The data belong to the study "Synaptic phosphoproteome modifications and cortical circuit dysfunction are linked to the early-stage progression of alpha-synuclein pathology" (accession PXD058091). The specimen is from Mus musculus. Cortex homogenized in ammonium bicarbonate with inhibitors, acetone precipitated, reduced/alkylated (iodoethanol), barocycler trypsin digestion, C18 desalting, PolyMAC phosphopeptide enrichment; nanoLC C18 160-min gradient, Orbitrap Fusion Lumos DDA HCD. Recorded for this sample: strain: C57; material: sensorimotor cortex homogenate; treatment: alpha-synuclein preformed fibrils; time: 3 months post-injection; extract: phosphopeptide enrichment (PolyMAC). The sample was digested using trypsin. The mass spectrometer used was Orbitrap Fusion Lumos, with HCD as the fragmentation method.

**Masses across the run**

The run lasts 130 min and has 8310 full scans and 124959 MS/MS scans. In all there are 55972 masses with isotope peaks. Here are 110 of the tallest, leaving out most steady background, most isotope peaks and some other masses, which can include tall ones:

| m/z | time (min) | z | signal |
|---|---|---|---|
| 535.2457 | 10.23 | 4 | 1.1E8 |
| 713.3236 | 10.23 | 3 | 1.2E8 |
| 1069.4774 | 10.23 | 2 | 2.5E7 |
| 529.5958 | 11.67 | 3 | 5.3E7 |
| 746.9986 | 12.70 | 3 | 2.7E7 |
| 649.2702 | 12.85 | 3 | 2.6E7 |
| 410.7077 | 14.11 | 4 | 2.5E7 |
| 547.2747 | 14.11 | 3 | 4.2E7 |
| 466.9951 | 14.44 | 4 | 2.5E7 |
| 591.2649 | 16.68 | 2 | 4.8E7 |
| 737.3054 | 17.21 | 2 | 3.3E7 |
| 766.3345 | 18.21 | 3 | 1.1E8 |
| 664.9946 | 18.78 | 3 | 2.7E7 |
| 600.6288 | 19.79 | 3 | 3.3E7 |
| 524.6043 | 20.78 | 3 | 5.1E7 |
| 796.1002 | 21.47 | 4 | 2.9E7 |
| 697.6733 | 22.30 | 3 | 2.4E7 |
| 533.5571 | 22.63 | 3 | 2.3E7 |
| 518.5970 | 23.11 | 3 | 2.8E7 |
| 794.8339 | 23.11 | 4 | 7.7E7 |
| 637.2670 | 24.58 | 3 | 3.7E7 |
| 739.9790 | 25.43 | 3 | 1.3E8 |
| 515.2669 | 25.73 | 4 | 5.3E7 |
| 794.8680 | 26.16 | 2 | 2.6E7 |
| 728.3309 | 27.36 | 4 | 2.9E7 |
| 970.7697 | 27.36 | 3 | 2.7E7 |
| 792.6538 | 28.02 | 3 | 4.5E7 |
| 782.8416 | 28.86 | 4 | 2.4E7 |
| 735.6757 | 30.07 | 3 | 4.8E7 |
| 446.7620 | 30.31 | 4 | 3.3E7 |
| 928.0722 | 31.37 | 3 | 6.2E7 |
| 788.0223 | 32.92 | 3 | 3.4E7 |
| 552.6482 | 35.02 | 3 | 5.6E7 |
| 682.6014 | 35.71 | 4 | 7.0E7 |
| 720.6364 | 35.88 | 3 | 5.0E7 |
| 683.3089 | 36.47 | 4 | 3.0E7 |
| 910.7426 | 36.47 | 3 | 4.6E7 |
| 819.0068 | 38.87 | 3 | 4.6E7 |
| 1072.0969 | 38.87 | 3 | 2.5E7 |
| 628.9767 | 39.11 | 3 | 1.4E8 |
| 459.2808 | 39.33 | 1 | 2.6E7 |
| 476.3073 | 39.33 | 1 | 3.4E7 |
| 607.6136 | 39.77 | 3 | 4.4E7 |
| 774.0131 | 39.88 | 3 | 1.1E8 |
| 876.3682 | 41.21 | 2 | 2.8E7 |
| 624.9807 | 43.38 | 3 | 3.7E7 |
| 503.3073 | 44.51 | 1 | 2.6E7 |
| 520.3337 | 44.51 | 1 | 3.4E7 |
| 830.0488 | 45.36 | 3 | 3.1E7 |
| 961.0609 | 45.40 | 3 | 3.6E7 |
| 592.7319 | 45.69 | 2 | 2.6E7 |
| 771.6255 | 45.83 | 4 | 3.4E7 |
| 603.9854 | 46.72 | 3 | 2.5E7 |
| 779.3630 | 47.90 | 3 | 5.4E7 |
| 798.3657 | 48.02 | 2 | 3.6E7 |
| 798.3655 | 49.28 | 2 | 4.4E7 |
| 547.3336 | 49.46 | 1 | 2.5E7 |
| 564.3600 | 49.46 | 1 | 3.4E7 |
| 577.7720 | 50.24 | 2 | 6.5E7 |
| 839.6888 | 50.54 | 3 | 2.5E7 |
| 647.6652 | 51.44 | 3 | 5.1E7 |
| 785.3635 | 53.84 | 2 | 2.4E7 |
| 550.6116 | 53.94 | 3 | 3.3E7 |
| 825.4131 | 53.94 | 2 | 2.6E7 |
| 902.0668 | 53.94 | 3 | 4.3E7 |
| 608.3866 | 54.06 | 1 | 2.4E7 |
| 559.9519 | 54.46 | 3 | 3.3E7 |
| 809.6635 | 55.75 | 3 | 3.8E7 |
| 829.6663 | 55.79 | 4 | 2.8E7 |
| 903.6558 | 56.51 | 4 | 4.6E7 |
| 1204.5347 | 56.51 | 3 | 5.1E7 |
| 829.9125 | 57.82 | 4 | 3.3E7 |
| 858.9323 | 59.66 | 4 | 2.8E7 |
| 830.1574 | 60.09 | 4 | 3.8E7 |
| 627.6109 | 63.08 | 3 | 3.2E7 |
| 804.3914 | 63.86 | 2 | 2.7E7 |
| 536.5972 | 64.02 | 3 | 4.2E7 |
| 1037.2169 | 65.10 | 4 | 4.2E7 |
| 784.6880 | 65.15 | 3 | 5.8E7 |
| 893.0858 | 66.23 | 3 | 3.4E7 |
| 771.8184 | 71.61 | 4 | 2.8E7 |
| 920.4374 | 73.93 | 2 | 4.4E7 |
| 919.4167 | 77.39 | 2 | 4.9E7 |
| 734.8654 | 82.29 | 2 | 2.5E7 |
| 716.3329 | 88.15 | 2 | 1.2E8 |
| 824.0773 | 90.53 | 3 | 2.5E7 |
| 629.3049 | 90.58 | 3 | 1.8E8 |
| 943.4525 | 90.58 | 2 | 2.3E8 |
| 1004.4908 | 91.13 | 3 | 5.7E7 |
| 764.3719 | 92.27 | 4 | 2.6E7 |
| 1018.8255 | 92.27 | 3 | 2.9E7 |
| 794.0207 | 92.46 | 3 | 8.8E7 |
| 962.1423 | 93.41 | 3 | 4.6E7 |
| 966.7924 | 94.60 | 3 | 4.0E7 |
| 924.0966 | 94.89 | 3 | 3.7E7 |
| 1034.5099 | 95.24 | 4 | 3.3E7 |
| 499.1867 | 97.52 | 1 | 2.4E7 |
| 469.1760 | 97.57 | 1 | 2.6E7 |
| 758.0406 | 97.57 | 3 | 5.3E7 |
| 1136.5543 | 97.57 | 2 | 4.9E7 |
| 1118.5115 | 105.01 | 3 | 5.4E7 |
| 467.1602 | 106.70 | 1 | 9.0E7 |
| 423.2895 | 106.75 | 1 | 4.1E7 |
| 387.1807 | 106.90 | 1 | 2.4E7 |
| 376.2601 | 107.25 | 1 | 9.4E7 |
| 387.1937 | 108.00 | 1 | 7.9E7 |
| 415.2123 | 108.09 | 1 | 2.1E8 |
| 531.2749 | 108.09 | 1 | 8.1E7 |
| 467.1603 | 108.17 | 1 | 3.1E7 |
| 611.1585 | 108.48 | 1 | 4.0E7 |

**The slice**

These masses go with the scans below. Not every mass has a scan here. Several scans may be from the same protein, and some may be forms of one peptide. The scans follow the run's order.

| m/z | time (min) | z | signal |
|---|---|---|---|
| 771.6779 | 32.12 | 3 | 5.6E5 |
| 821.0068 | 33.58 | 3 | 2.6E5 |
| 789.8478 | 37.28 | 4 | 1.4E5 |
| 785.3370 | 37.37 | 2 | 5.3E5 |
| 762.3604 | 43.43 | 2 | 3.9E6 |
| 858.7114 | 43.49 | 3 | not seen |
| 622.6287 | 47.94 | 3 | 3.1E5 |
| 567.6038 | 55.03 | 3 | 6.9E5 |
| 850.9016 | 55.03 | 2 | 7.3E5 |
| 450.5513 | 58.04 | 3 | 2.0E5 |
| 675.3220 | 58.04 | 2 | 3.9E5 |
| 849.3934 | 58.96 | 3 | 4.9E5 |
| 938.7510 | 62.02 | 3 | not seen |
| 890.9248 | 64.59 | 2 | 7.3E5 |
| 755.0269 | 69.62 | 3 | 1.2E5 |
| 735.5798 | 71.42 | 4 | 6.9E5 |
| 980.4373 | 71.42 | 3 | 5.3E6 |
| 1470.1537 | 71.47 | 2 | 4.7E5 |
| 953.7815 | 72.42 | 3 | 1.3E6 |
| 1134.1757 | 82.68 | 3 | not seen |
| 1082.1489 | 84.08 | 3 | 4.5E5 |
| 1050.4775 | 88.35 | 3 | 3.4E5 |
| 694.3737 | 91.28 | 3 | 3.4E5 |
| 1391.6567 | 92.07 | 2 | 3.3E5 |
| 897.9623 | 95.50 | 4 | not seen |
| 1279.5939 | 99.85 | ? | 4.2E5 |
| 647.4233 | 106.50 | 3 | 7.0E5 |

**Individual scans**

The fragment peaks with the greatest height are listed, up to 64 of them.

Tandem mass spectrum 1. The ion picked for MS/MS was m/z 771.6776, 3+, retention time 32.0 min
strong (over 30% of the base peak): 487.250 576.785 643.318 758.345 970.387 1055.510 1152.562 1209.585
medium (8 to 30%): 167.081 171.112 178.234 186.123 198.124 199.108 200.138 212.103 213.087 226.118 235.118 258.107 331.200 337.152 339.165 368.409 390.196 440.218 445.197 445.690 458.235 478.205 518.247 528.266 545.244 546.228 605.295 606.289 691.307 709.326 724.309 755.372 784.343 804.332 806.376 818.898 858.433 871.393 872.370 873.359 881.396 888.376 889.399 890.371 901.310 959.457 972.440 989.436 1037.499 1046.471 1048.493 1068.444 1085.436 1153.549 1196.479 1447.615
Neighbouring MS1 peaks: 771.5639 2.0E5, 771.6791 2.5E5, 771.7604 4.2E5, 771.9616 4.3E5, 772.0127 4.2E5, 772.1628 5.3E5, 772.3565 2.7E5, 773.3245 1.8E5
Peak identities:
int. GPPS	339.165
y4	458.235
y11++	576.785
y12++	605.295
y6	643.318
y7	758.345
b7-NH3	901.310
y10-H2O	1037.499
y10	1055.510
y11	1152.562
y12	1209.585
Sequence: QLS(+79.97)HDQESVGPPSLDGQHSSK, 0.65; QLSHDQES(+79.97)VGPPSLDGQHSSK, 0.25
From: Rho GTPase-activating protein 21 (Arhgap21, Q6DFV3)

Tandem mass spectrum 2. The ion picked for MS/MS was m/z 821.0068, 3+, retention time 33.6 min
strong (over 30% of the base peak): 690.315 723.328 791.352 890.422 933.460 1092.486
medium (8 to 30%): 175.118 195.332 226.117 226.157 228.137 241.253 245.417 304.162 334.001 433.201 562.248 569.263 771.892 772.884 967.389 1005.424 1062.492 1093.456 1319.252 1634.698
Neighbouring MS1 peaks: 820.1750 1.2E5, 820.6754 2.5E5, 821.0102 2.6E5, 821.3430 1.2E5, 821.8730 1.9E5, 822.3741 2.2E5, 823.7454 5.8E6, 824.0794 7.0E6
Peak identities:
y1	175.118
b2	228.137
y2	304.162
y3	433.201
y4	562.248
y5	690.315
y6	791.352
y7	890.422
y9	1092.486
Sequence: LNQS(+79.97)GASVGTDEESDVTQEEER isolated at M+1, 0.40; LNQSGAS(+79.97)VGTDEESDVTQEEER isolated at M+1, 0.35; LNQSGASVGT(+79.97)DEESDVTQEEER isolated at M+1, 0.15
From: E3 SUMO-protein ligase RanBP2 (Ranbp2, Q9ERU9)

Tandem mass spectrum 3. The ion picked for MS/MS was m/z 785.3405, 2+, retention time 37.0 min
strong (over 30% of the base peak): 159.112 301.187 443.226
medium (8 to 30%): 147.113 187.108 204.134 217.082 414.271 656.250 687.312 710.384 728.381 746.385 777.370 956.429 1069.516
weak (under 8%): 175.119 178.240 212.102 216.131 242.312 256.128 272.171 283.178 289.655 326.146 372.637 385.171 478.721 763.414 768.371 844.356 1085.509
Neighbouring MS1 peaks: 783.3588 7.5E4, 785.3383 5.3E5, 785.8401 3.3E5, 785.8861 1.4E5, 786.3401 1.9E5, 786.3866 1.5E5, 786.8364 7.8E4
Peak identities:
y1	147.113
a2	159.112
b2	187.108
y2	204.134
int. SE	217.082
b3-H2O	256.128
y3-H2O	283.178
y3	301.187
b4-H2O	385.171
y4	414.271
y9-H3PO4++	478.721
y9-H3PO4	956.429
y10-H3PO4	1069.516
Sequence: SVSEINS(+79.97)DDELPGK, 0.99
From: TATA element modulatory factor (Tmf1, B9EKI3)

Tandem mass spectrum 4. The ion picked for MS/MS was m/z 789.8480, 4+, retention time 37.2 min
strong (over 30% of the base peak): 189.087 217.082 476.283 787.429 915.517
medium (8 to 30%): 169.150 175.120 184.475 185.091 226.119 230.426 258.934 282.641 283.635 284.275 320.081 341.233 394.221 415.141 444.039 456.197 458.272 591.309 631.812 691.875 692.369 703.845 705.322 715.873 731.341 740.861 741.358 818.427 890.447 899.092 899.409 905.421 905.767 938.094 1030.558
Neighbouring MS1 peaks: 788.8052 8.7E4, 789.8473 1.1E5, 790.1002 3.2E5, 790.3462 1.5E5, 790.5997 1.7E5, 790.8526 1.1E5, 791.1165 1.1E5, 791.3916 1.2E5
Peak identities:
y1	175.120
a2	189.087
b2	217.082
y7++	394.221
y8++	458.272
y4	476.283
y5	591.309
y11++	631.812
y13++	703.845
y7	787.429
y25+++	905.421
y8	915.517
y9	1030.558
Sequence: SEEPDSDTKHSSSS(+79.97)PVSGTMDKPVDLSTR, 0.45; SEEPDSDTKHSSS(+79.97)SPVSGTMDKPVDLSTR, 0.10; SEEPDSDTKHSS(+79.97)SSPVSGTMDKPVDLSTR, 0.10; SEEPDSDTKHS(+79.97)SSSPVSGTMDKPVDLSTR, 0.10
From: E3 SUMO-protein ligase RanBP2 (Ranbp2, Q9ERU9), if the peptide is right

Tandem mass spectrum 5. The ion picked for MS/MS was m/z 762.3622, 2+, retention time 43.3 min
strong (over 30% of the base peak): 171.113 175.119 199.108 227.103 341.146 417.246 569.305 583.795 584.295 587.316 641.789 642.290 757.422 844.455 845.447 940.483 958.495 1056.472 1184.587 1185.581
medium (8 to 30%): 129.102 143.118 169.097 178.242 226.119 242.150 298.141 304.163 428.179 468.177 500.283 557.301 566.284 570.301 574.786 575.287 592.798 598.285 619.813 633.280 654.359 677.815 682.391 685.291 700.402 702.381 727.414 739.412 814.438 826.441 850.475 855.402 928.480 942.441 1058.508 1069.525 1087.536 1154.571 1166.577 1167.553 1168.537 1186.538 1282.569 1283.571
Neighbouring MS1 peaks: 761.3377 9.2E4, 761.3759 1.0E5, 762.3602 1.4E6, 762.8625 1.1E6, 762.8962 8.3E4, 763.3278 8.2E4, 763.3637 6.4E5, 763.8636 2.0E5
Peak identities:
a2	143.118
int. AP	169.097
b2	171.113
y1	175.119
int. PE-CO	199.108
int. GAP	226.119
int. PE	227.103
b3	242.150
int. APE	298.141
y2	304.163
int. PEN	341.146
y3	417.246
int. PENS	428.179
y4-H3PO4	500.283
y5-H3PO4	587.316
y11-H3PO4++	592.798
int. PENSGI	598.285
y11-NH3++	633.280
y11++	641.789
y11++ isotope	642.290
y5	685.291
y6-H3PO4	700.402
y7-H3PO4	757.422
y8-H3PO4	844.455
y7	855.402
y9-H3PO4	958.495
y9	1056.472
y10-H3PO4	1087.536
y11-H3PO4	1184.587
y11-H3PO4 isotope	1185.581
y11	1282.569
y11 isotope	1283.571
Sequence: LGAPENSGIST(+79.97)LER, 0.80; LGAPENSGIS(+79.97)TLER, 0.20
From: FERM, ARHGEF and pleckstrin domain-containing protein 1 (Farp1, F8VPU2)

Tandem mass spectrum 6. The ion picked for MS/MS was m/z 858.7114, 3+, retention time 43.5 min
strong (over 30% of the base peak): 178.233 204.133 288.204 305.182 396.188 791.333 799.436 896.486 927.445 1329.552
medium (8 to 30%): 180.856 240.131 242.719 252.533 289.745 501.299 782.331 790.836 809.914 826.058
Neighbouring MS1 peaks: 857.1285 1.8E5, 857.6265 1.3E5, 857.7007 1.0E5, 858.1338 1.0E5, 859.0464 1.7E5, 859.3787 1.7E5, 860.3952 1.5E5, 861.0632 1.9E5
Peak identities:
y2	204.133
y3	305.182
int. NPPS	396.188
y5	501.299
b15-H3PO4++	790.836
b15-H3PO4++ isotope	791.333
y8	799.436
precursor-H3PO4+++	826.058
y9	896.486
b9-H3PO4	927.445
b13-H3PO4	1329.552
Sequence: DGS(+79.97)TRLSLDDDGN(+0.98)HNPPSNPVTGK, 0.80; DGS(+79.97)TRLSLDDDGNHN(+0.98)PPSNPVTGK, 0.05
From: Bridge-like lipid transfer protein family member 3B (Bltp3b, A2RSJ4)

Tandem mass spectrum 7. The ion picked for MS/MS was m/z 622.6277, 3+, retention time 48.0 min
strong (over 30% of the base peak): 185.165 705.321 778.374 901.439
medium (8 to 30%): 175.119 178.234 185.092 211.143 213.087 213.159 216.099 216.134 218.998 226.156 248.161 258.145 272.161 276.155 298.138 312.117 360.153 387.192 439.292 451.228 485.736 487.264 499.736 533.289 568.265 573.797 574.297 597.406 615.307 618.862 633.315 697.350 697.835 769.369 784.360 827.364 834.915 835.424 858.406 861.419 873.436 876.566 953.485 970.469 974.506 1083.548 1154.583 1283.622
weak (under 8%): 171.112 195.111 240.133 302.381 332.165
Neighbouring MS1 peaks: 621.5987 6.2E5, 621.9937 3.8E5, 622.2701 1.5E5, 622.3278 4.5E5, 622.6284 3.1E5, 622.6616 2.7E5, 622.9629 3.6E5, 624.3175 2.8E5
Peak identities:
int. LG	171.112
a2	185.165
b2	213.159
int. SQ	216.099
y2-H2O	258.145
y2	276.155
y3-H2O	387.192
y7++	451.228
y8-H3PO4++	485.736
y4	568.265
y5	705.321
y14-H3PO4++	778.374
y14++	827.364
y15-H3PO4++	834.915
y15-H3PO4++ isotope	835.424
y7	901.439
y8-H3PO4	970.469
y9-H3PO4	1083.548
y10-H3PO4	1154.583
y11-H3PO4	1283.622
Sequence: VLGSQEALS(+79.97)PVHYEEK, 0.99
From: Amine oxidase [flavin-containing] A (Maoa, Q64133)

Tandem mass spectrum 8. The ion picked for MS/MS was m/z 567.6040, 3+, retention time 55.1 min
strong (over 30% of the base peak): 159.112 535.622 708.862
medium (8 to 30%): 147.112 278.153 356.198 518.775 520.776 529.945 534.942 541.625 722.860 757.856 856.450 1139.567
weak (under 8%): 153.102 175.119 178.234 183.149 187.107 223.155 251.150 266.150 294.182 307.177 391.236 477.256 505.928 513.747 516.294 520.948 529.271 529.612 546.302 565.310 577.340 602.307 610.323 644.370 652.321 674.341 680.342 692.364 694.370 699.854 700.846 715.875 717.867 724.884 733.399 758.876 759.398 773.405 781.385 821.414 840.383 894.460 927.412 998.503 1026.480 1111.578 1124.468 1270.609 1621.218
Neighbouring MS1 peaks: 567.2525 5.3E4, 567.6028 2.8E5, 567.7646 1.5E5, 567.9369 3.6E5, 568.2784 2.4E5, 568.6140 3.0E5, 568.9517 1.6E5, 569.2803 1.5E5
Peak identities:
y1	147.112
a2	159.112
b2	187.107
y2	278.153
y3	391.236
b9-H3PO4++	513.747
precursor-H3PO4+++	534.942
y5	577.340
y10++	610.323
y11++	674.341
y6	692.364
y12-H3PO4++	708.862
y12++	757.856
y7	821.414
b9-H3PO4	1026.480
b9	1124.468
Sequence: SVS(+79.97)QERLEDSVLMK, 0.99
From: Rho GTPase-activating protein 21 (Arhgap21, Q6DFV3)

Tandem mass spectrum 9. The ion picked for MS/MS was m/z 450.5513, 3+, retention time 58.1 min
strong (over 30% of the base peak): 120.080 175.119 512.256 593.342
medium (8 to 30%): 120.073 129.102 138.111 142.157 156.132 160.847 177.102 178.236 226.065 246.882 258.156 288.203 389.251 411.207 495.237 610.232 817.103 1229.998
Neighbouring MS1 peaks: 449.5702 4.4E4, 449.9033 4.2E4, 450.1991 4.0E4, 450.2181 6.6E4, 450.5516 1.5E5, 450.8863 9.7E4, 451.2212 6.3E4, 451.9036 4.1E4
Peak identities:
F immonium	120.080
y1	175.119
b2	258.156
y2	288.203
y3	389.251
b5-H3PO4	512.256
y5	593.342
b5	610.232
Sequence: RTS(+79.97)QGFGFTLR, 0.95
From: Rho GTPase-activating protein 21 (Arhgap21, Q6DFV3)

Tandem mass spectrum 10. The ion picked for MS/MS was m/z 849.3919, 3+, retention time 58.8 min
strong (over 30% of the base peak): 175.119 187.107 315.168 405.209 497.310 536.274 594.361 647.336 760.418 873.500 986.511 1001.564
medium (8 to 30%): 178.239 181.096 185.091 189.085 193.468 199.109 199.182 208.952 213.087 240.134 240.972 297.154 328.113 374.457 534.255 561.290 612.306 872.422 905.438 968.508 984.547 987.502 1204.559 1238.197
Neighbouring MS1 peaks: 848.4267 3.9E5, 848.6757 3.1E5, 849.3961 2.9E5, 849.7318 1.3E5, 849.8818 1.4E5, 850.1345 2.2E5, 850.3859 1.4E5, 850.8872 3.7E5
Peak identities:
y1	175.119
b3-H2O	297.154
b3	315.168
y3	405.209
y4	534.255
y5	647.336
y6	760.418
y7	873.500
y8-NH3	984.547
y8	1001.564
Sequence: AKDPPQS(+79.97)PPDSESEQLLLETER, 0.80; AKDPPQSPPDS(+79.97)ESEQLLLETER, 0.10
From: Pleckstrin homology domain-containing family O member 1 (Plekho1, Q9JIY0)

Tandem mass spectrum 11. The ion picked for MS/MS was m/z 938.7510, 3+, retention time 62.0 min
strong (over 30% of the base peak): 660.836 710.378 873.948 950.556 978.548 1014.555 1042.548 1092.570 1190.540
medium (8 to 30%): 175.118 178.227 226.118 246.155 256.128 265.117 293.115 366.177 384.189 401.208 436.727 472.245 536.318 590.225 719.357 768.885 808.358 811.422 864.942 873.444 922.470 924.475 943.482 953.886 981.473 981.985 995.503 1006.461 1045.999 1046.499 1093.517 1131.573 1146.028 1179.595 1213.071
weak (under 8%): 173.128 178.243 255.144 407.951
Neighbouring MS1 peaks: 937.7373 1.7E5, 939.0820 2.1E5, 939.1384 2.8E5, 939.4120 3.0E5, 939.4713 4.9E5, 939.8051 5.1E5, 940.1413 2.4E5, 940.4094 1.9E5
Peak identities:
y1	175.118
a2	265.117
b2	293.115
y4	536.318
y12++	660.836
y16-NH3++	864.942
y16++	873.444
y8	922.470
y18++	981.473
y19++	1045.999
y19++ isotope	1046.499
Sequence: EYYS(+79.97)TESEPLTNGGQRPSSDTFLR, 0.35; EYY(+79.97)STESEPLTNGGQRPSSDTFLR, 0.30; EYYST(+79.97)ESEPLTNGGQRPSSDTFLR, 0.15; EY(+79.97)YSTESEPLTNGGQRPSSDTFLR, 0.05
From: Bridge-like lipid transfer protein family member 3B (Bltp3b, A2RSJ4)

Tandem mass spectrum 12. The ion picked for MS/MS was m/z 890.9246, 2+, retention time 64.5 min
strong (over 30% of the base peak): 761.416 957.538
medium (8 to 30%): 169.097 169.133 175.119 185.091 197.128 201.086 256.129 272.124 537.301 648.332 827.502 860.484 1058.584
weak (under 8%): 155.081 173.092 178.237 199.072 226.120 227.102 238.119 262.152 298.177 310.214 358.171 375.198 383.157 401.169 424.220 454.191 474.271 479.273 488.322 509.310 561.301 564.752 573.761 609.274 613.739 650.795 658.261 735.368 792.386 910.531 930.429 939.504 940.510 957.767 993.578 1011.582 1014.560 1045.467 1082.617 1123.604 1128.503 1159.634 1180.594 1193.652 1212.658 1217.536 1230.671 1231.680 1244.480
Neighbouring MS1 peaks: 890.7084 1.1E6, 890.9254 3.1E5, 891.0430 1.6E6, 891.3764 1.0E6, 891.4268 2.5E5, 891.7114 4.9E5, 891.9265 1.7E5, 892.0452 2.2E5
Peak identities:
a2	173.092
y1	175.119
b2	201.086
y2	262.152
b3	272.124
b4-H2O	383.157
b4	401.169
b5-H2O	454.191
y4	488.322
y7	827.502
y8-H3PO4	910.531
y9-H3PO4	1011.582
y10-H3PO4	1082.617
y10	1180.594
Sequence: AEAEAEATT(+79.97)PIELISR, 0.95
From: Protein turtle homolog B (Igsf9b, E9PZ19)

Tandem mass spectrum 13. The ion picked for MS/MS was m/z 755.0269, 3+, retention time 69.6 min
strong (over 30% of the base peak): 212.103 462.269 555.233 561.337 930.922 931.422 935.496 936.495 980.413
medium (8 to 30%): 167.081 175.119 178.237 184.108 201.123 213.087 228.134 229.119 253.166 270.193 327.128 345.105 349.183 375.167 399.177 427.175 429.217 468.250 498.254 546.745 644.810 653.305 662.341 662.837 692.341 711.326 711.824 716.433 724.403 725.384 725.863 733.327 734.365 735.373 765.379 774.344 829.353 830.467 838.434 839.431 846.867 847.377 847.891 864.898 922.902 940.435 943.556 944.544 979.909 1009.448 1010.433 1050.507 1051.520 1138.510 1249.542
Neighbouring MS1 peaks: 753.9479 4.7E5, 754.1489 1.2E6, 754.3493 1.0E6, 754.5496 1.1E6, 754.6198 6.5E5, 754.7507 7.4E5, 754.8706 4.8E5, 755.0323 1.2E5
Peak identities: none
Sequence: no confident match

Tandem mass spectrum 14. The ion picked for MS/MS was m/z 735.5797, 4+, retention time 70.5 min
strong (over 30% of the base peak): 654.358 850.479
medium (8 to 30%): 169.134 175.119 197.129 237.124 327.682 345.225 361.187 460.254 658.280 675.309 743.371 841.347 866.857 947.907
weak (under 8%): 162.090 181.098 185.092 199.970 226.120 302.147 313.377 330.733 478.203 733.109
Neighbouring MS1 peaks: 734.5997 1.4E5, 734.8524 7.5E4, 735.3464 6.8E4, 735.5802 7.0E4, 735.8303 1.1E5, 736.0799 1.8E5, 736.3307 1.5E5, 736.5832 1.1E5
Peak identities:
int. PV-CO	169.134
y1	175.119
int. PV	197.129
int. QP	226.120
a2	237.124
y6++	327.682
y3	345.225
y4	460.254
y6	654.358
int. PTFSNQ	675.309
y8	850.479
Sequence: TYET(+79.97)PPPS(+79.97)PGLDPTFSNQPVPPDAVR, 0.20; T(+79.97)YETPPPS(+79.97)PGLDPTFSNQPVPPDAVR, 0.05; T(+79.97)YET(+79.97)PPPSPGLDPTFSNQPVPPDAVR, 0.05
From: MAGUK p55 subfamily member 2 (Mpp2, Q9WV34), if the peptide is right

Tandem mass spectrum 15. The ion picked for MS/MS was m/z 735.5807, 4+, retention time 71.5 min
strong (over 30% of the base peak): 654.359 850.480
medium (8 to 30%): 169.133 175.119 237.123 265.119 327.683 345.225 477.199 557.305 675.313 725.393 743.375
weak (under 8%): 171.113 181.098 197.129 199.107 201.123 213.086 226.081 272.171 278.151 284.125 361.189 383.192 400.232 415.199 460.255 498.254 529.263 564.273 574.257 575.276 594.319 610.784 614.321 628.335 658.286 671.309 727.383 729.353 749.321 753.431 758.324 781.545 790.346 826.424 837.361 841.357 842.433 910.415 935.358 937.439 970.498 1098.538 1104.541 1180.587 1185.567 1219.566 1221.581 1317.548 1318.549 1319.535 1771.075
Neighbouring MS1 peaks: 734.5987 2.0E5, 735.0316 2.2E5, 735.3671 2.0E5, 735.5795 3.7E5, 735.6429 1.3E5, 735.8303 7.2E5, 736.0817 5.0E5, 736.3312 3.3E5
Peak identities:
int. PV-CO	169.133
int. GL	171.113
y1	175.119
int. PT-H2O	181.098
int. PV	197.129
int. PT	199.107
int. DP	213.086
a2	237.123
b2	265.119
int. PDA	284.125
y6++	327.683
y3	345.225
int. PGLD	383.192
y4	460.255
b4-H3PO4	477.199
y5	557.305
b5-H3PO4	574.257
y6	654.359
b6-H3PO4	671.309
int. PTFSNQ	675.313
y7	753.431
y8	850.480
b8-H3PO4	935.358
b12-H3PO4	1317.548
b12-H3PO4 isotope	1318.549
Sequence: TYET(+79.97)PPPS(+79.97)PGLDPTFSNQPVPPDAVR, 0.95
From: MAGUK p55 subfamily member 2 (Mpp2, Q9WV34)

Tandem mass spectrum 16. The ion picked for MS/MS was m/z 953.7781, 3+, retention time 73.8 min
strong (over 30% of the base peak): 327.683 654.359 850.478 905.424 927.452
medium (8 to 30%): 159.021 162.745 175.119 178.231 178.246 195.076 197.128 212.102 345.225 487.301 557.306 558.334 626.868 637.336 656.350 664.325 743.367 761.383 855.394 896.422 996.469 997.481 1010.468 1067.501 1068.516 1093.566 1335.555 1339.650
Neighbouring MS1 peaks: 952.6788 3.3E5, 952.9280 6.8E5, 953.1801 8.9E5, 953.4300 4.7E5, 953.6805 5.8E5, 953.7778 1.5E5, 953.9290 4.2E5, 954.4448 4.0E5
Peak identities:
y1	175.119
int. PV	197.128
y6++	327.683
y3	345.225
y5	557.306
y6-NH3	637.336
y6	654.359
y8	850.478
b8-H3PO4	855.394
b12	1335.555
Sequence: TYET(+79.97)PPPSPGLDPTFSNQPVPPDAVR, 0.35; T(+79.97)YETPPPSPGLDPTFSNQPVPPDAVR, 0.25; TYETPPPS(+79.97)PGLDPTFSNQPVPPDAVR, 0.20; TYETPPPSPGLDPTFS(+79.97)NQPVPPDAVR, 0.05
From: MAGUK p55 subfamily member 2 (Mpp2, Q9WV34)

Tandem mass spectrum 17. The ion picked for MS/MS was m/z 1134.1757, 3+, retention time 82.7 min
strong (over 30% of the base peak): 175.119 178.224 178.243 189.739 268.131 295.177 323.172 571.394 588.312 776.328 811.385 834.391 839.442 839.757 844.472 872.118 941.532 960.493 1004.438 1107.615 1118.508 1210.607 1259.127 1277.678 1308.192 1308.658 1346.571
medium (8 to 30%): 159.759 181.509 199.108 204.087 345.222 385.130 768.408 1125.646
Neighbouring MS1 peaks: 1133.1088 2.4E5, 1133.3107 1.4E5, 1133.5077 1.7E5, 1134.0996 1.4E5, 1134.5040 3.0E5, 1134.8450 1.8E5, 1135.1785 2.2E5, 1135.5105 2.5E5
Peak identities:
y1	175.119
y3	345.222
y5	571.394
b7	776.328
y8	844.472
y9	941.532
b19++	1004.438
y11-H3PO4	1107.615
Sequence: RDTSSNDINGGVEPT(+79.97)PSTVSTPS(+79.97)PSADLLGLR, 0.25; RDTSSNDINGGVEPTPSTVST(+79.97)PS(+79.97)PSADLLGLR, 0.25; RDTSSNDINGGVEPTPSTVS(+79.97)TPS(+79.97)PSADLLGLR, 0.10; RDTSSNDINGGVEPTPS(+79.97)TVSTPS(+79.97)PSADLLGLR, 0.10
From: AP-2 complex subunit alpha-1 (Ap2a1, P17426), if the peptide is right

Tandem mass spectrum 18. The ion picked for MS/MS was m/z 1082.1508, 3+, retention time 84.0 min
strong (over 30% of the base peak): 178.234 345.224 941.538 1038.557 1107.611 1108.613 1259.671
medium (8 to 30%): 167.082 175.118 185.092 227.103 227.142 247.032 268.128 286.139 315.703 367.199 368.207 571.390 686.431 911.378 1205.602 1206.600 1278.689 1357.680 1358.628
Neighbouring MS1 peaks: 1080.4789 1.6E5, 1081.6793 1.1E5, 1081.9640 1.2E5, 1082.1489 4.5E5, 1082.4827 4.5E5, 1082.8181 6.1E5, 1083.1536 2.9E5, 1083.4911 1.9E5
Peak identities:
y1	175.118
int. GVE-H2O	268.128
int. GVE	286.139
y3	345.224
y5	571.390
y6	686.431
y9	941.538
y11-H3PO4	1107.611
y11-H3PO4 isotope	1108.613
y11	1205.602
y11 isotope	1206.600
Sequence: DTSSNDINGGVEPT(+79.97)PSTVSTPS(+79.97)PSADLLGLR, 0.10; DTSSNDINGGVEPTPSTVS(+79.97)TPS(+79.97)PSADLLGLR, 0.10; DTSSNDINGGVEPTPSTVST(+79.97)PS(+79.97)PSADLLGLR, 0.10; DTSS(+79.97)NDINGGVEPTPSTVSTPS(+79.97)PSADLLGLR, 0.10
From: AP-2 complex subunit alpha-1 (Ap2a1, P17426), if the peptide is right

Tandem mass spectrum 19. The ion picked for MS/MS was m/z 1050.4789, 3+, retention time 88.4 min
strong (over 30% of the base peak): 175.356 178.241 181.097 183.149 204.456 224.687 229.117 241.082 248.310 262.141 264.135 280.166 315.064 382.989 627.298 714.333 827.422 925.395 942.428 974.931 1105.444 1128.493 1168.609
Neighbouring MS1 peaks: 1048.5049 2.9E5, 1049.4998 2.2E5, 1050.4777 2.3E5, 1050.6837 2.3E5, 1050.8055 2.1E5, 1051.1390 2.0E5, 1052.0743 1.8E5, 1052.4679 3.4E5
Peak identities:
b2-NH3	241.082
y5	627.298
y6	714.333
y7	827.422
y8	942.428
y10	1168.609
Sequence: EQTT(+79.97)PSEEEQPISVNAC(+57.02)LIDISYSETK isolated at M+1, 0.25; EQTTPSEEEQPIS(+79.97)VNAC(+57.02)LIDISYSETK isolated at M+1, 0.15; EQTTPS(+79.97)EEEQPISVNAC(+57.02)LIDISYSETK isolated at M+1, 0.10; EQT(+79.97)TPSEEEQPISVNAC(+57.02)LIDISYSETK isolated at M+1, 0.05
From: Rho GTPase-activating protein 21 (Arhgap21, Q6DFV3), if the peptide is right

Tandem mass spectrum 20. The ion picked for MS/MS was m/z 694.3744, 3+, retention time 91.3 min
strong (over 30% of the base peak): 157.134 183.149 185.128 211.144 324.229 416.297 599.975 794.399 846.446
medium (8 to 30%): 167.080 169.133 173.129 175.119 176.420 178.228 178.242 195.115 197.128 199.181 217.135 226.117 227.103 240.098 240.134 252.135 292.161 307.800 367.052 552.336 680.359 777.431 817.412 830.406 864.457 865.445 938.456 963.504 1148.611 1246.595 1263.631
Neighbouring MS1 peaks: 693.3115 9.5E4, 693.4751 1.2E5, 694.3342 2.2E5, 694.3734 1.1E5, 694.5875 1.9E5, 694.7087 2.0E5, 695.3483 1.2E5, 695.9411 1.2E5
Peak identities:
a2	157.134
y1	175.119
b2	185.128
int. PIL	324.229
y3	416.297
int. PILLD	552.336
y15+++	599.975
y6-H3PO4	777.431
y13++	794.399
y7-H3PO4	864.457
y10-H3PO4	1148.611
y10	1246.595
y11-H3PO4	1263.631
Sequence: AIVPILLDANVST(+79.97)YDKIR, 0.65; AIVPILLDANVS(+79.97)TYDKIR, 0.25
From: Syntaxin-binding protein 1 (Stxbp1, O08599)

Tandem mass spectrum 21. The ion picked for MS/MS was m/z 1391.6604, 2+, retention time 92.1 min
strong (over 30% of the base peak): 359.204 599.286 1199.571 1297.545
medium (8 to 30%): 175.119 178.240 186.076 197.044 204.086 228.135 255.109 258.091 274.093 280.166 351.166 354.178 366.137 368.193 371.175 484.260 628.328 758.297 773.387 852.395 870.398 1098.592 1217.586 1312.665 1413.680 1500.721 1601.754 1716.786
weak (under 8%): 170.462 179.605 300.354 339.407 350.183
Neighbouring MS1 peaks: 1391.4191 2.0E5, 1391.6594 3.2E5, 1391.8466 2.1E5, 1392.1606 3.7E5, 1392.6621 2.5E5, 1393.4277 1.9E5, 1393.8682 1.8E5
Peak identities:
y1	175.119
b2	228.135
int. PC(+57.02)	258.091
y3	359.204
b4-H2O	368.193
int. PC(+57.02)L	371.175
int. PC(+57.02)LL	484.260
int. PC(+57.02)LLD	599.286
y6	758.297
y7-H3PO4	773.387
y11-H3PO4	1199.571
y11	1297.545
y12-H3PO4	1312.665
y13-H3PO4	1413.680
y14-H3PO4	1500.721
y15-H3PO4	1601.754
y16-H3PO4	1716.786
Sequence: LNGTVPC(+57.02)LLDTSTIPAEELTMS(+79.97)PSR, 0.80; LNGTVPC(+57.02)LLDTSTIPAEELT(+79.97)MSPSR, 0.10
From: STE20-related kinase adapter protein alpha (Strada, Q3UUJ4)

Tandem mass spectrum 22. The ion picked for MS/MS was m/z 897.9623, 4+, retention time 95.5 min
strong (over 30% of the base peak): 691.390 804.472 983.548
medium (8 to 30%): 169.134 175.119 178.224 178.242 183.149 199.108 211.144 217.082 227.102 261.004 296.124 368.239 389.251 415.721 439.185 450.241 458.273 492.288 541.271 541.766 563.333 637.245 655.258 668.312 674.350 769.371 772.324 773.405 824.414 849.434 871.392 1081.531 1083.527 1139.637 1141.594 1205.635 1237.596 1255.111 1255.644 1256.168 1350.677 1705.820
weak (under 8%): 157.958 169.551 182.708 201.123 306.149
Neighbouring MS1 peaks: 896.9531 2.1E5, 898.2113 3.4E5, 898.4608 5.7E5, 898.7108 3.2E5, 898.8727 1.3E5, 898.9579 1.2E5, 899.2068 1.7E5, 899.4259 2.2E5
Peak identities:
y1	175.119
int. IP-CO	183.149
int. PE-CO	199.108
int. VT	201.123
int. IP	211.144
int. SE	217.082
int. PE	227.102
y3	389.251
int. PPED	439.185
y4-H3PO4	458.273
b4	492.288
y9++	541.271
b5	563.333
int. PPEDSE	655.258
b6	691.390
y6	772.324
y7-H3PO4	773.405
b7	804.472
y7	871.392
y9-H3PO4	983.548
y9	1081.531
y11-H3PO4	1139.637
Sequence: LIQHAQIPPEDSEIITNMAHLGVPIVTDS(+79.97)TLR, 0.85
From: Syntaxin-binding protein 1 (Stxbp1, O08599)

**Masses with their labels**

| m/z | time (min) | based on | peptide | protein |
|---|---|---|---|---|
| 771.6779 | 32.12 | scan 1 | QLS(+79.97)HDQESVGPPSLDGQHSSK (site uncertain) | Arhgap21 |
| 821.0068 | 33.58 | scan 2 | LNQS(+79.97)GASVGTDEESDVTQEEER isolated at M+1 (site uncertain) | Ranbp2 |
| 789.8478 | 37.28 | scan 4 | SEEPDSDTKHSSSS(+79.97)PVSGTMDKPVDLSTR (only a guess) | Ranbp2, if the peptide is right |
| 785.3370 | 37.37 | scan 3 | SVSEINS(+79.97)DDELPGK | Tmf1 |
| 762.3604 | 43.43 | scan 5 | LGAPENSGIST(+79.97)LER (site uncertain) | Farp1 |
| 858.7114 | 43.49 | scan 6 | DGS(+79.97)TRLSLDDDGN(+0.98)HNPPSNPVTGK (uncertain) | Bltp3b |
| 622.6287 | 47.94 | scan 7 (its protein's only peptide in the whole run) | VLGSQEALS(+79.97)PVHYEEK | Maoa (rests on one peptide) |
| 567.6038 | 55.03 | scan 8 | SVS(+79.97)QERLEDSVLMK | Arhgap21 |
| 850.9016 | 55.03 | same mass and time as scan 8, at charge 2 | SVS(+79.97)QERLEDSVLMK | Arhgap21 |
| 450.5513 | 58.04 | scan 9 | RTS(+79.97)QGFGFTLR | Arhgap21 |
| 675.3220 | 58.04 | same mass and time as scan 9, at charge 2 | RTS(+79.97)QGFGFTLR | Arhgap21 |
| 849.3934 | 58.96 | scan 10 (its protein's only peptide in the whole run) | AKDPPQS(+79.97)PPDSESEQLLLETER (site uncertain) | Plekho1 (rests on one peptide) |
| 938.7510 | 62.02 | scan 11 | EYYS(+79.97)TESEPLTNGGQRPSSDTFLR (site uncertain) | Bltp3b |
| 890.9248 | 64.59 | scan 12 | AEAEAEATT(+79.97)PIELISR | Igsf9b |
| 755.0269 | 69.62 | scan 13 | unknown | - |
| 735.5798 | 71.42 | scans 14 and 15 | TYET(+79.97)PPPS(+79.97)PGLDPTFSNQPVPPDAVR | Mpp2 |
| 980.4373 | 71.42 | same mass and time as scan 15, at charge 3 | TYET(+79.97)PPPS(+79.97)PGLDPTFSNQPVPPDAVR | Mpp2 |
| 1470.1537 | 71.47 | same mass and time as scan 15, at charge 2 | TYET(+79.97)PPPS(+79.97)PGLDPTFSNQPVPPDAVR | Mpp2 |
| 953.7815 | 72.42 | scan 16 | TYET(+79.97)PPPSPGLDPTFSNQPVPPDAVR (site uncertain) | Mpp2 |
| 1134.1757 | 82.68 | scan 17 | RDTSSNDINGGVEPT(+79.97)PSTVSTPS(+79.97)PSADLLGLR (only a guess) | Ap2a1, if the peptide is right |
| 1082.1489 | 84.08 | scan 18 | DTSSNDINGGVEPT(+79.97)PSTVSTPS(+79.97)PSADLLGLR (only a guess) | Ap2a1, if the peptide is right |
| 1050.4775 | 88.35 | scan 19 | EQTT(+79.97)PSEEEQPISVNAC(+57.02)LIDISYSETK isolated at M+1 (only a guess) | Arhgap21, if the peptide is right |
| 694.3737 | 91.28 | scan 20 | AIVPILLDANVST(+79.97)YDKIR (site uncertain) | Stxbp1 |
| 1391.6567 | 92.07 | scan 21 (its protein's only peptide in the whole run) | LNGTVPC(+57.02)LLDTSTIPAEELTMS(+79.97)PSR (site uncertain) | Strada (rests on one peptide) |
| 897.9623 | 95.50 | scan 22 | LIQHAQIPPEDSEIITNMAHLGVPIVTDS(+79.97)TLR | Stxbp1 |
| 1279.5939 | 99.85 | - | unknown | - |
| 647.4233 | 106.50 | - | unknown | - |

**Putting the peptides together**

- Scans 1, 8 and 9: 3 peptides of Rho GTPase-activating protein 21 (Arhgap21, Q6DFV3). These scans cover residues 61-71, 452-465 and 849-869 of its 1945 residues. Scan 19 may belong here too.
- Scans 6 and 11: 2 peptides of Bridge-like lipid transfer protein family member 3B (Bltp3b, A2RSJ4). These scans cover residues 771-794 and 1014-1037 of its 1457 residues.
- Scans 20 and 22: 2 peptides of Syntaxin-binding protein 1 (Stxbp1, O08599). These scans cover residues 389-406 and 426-457 of its 594 residues.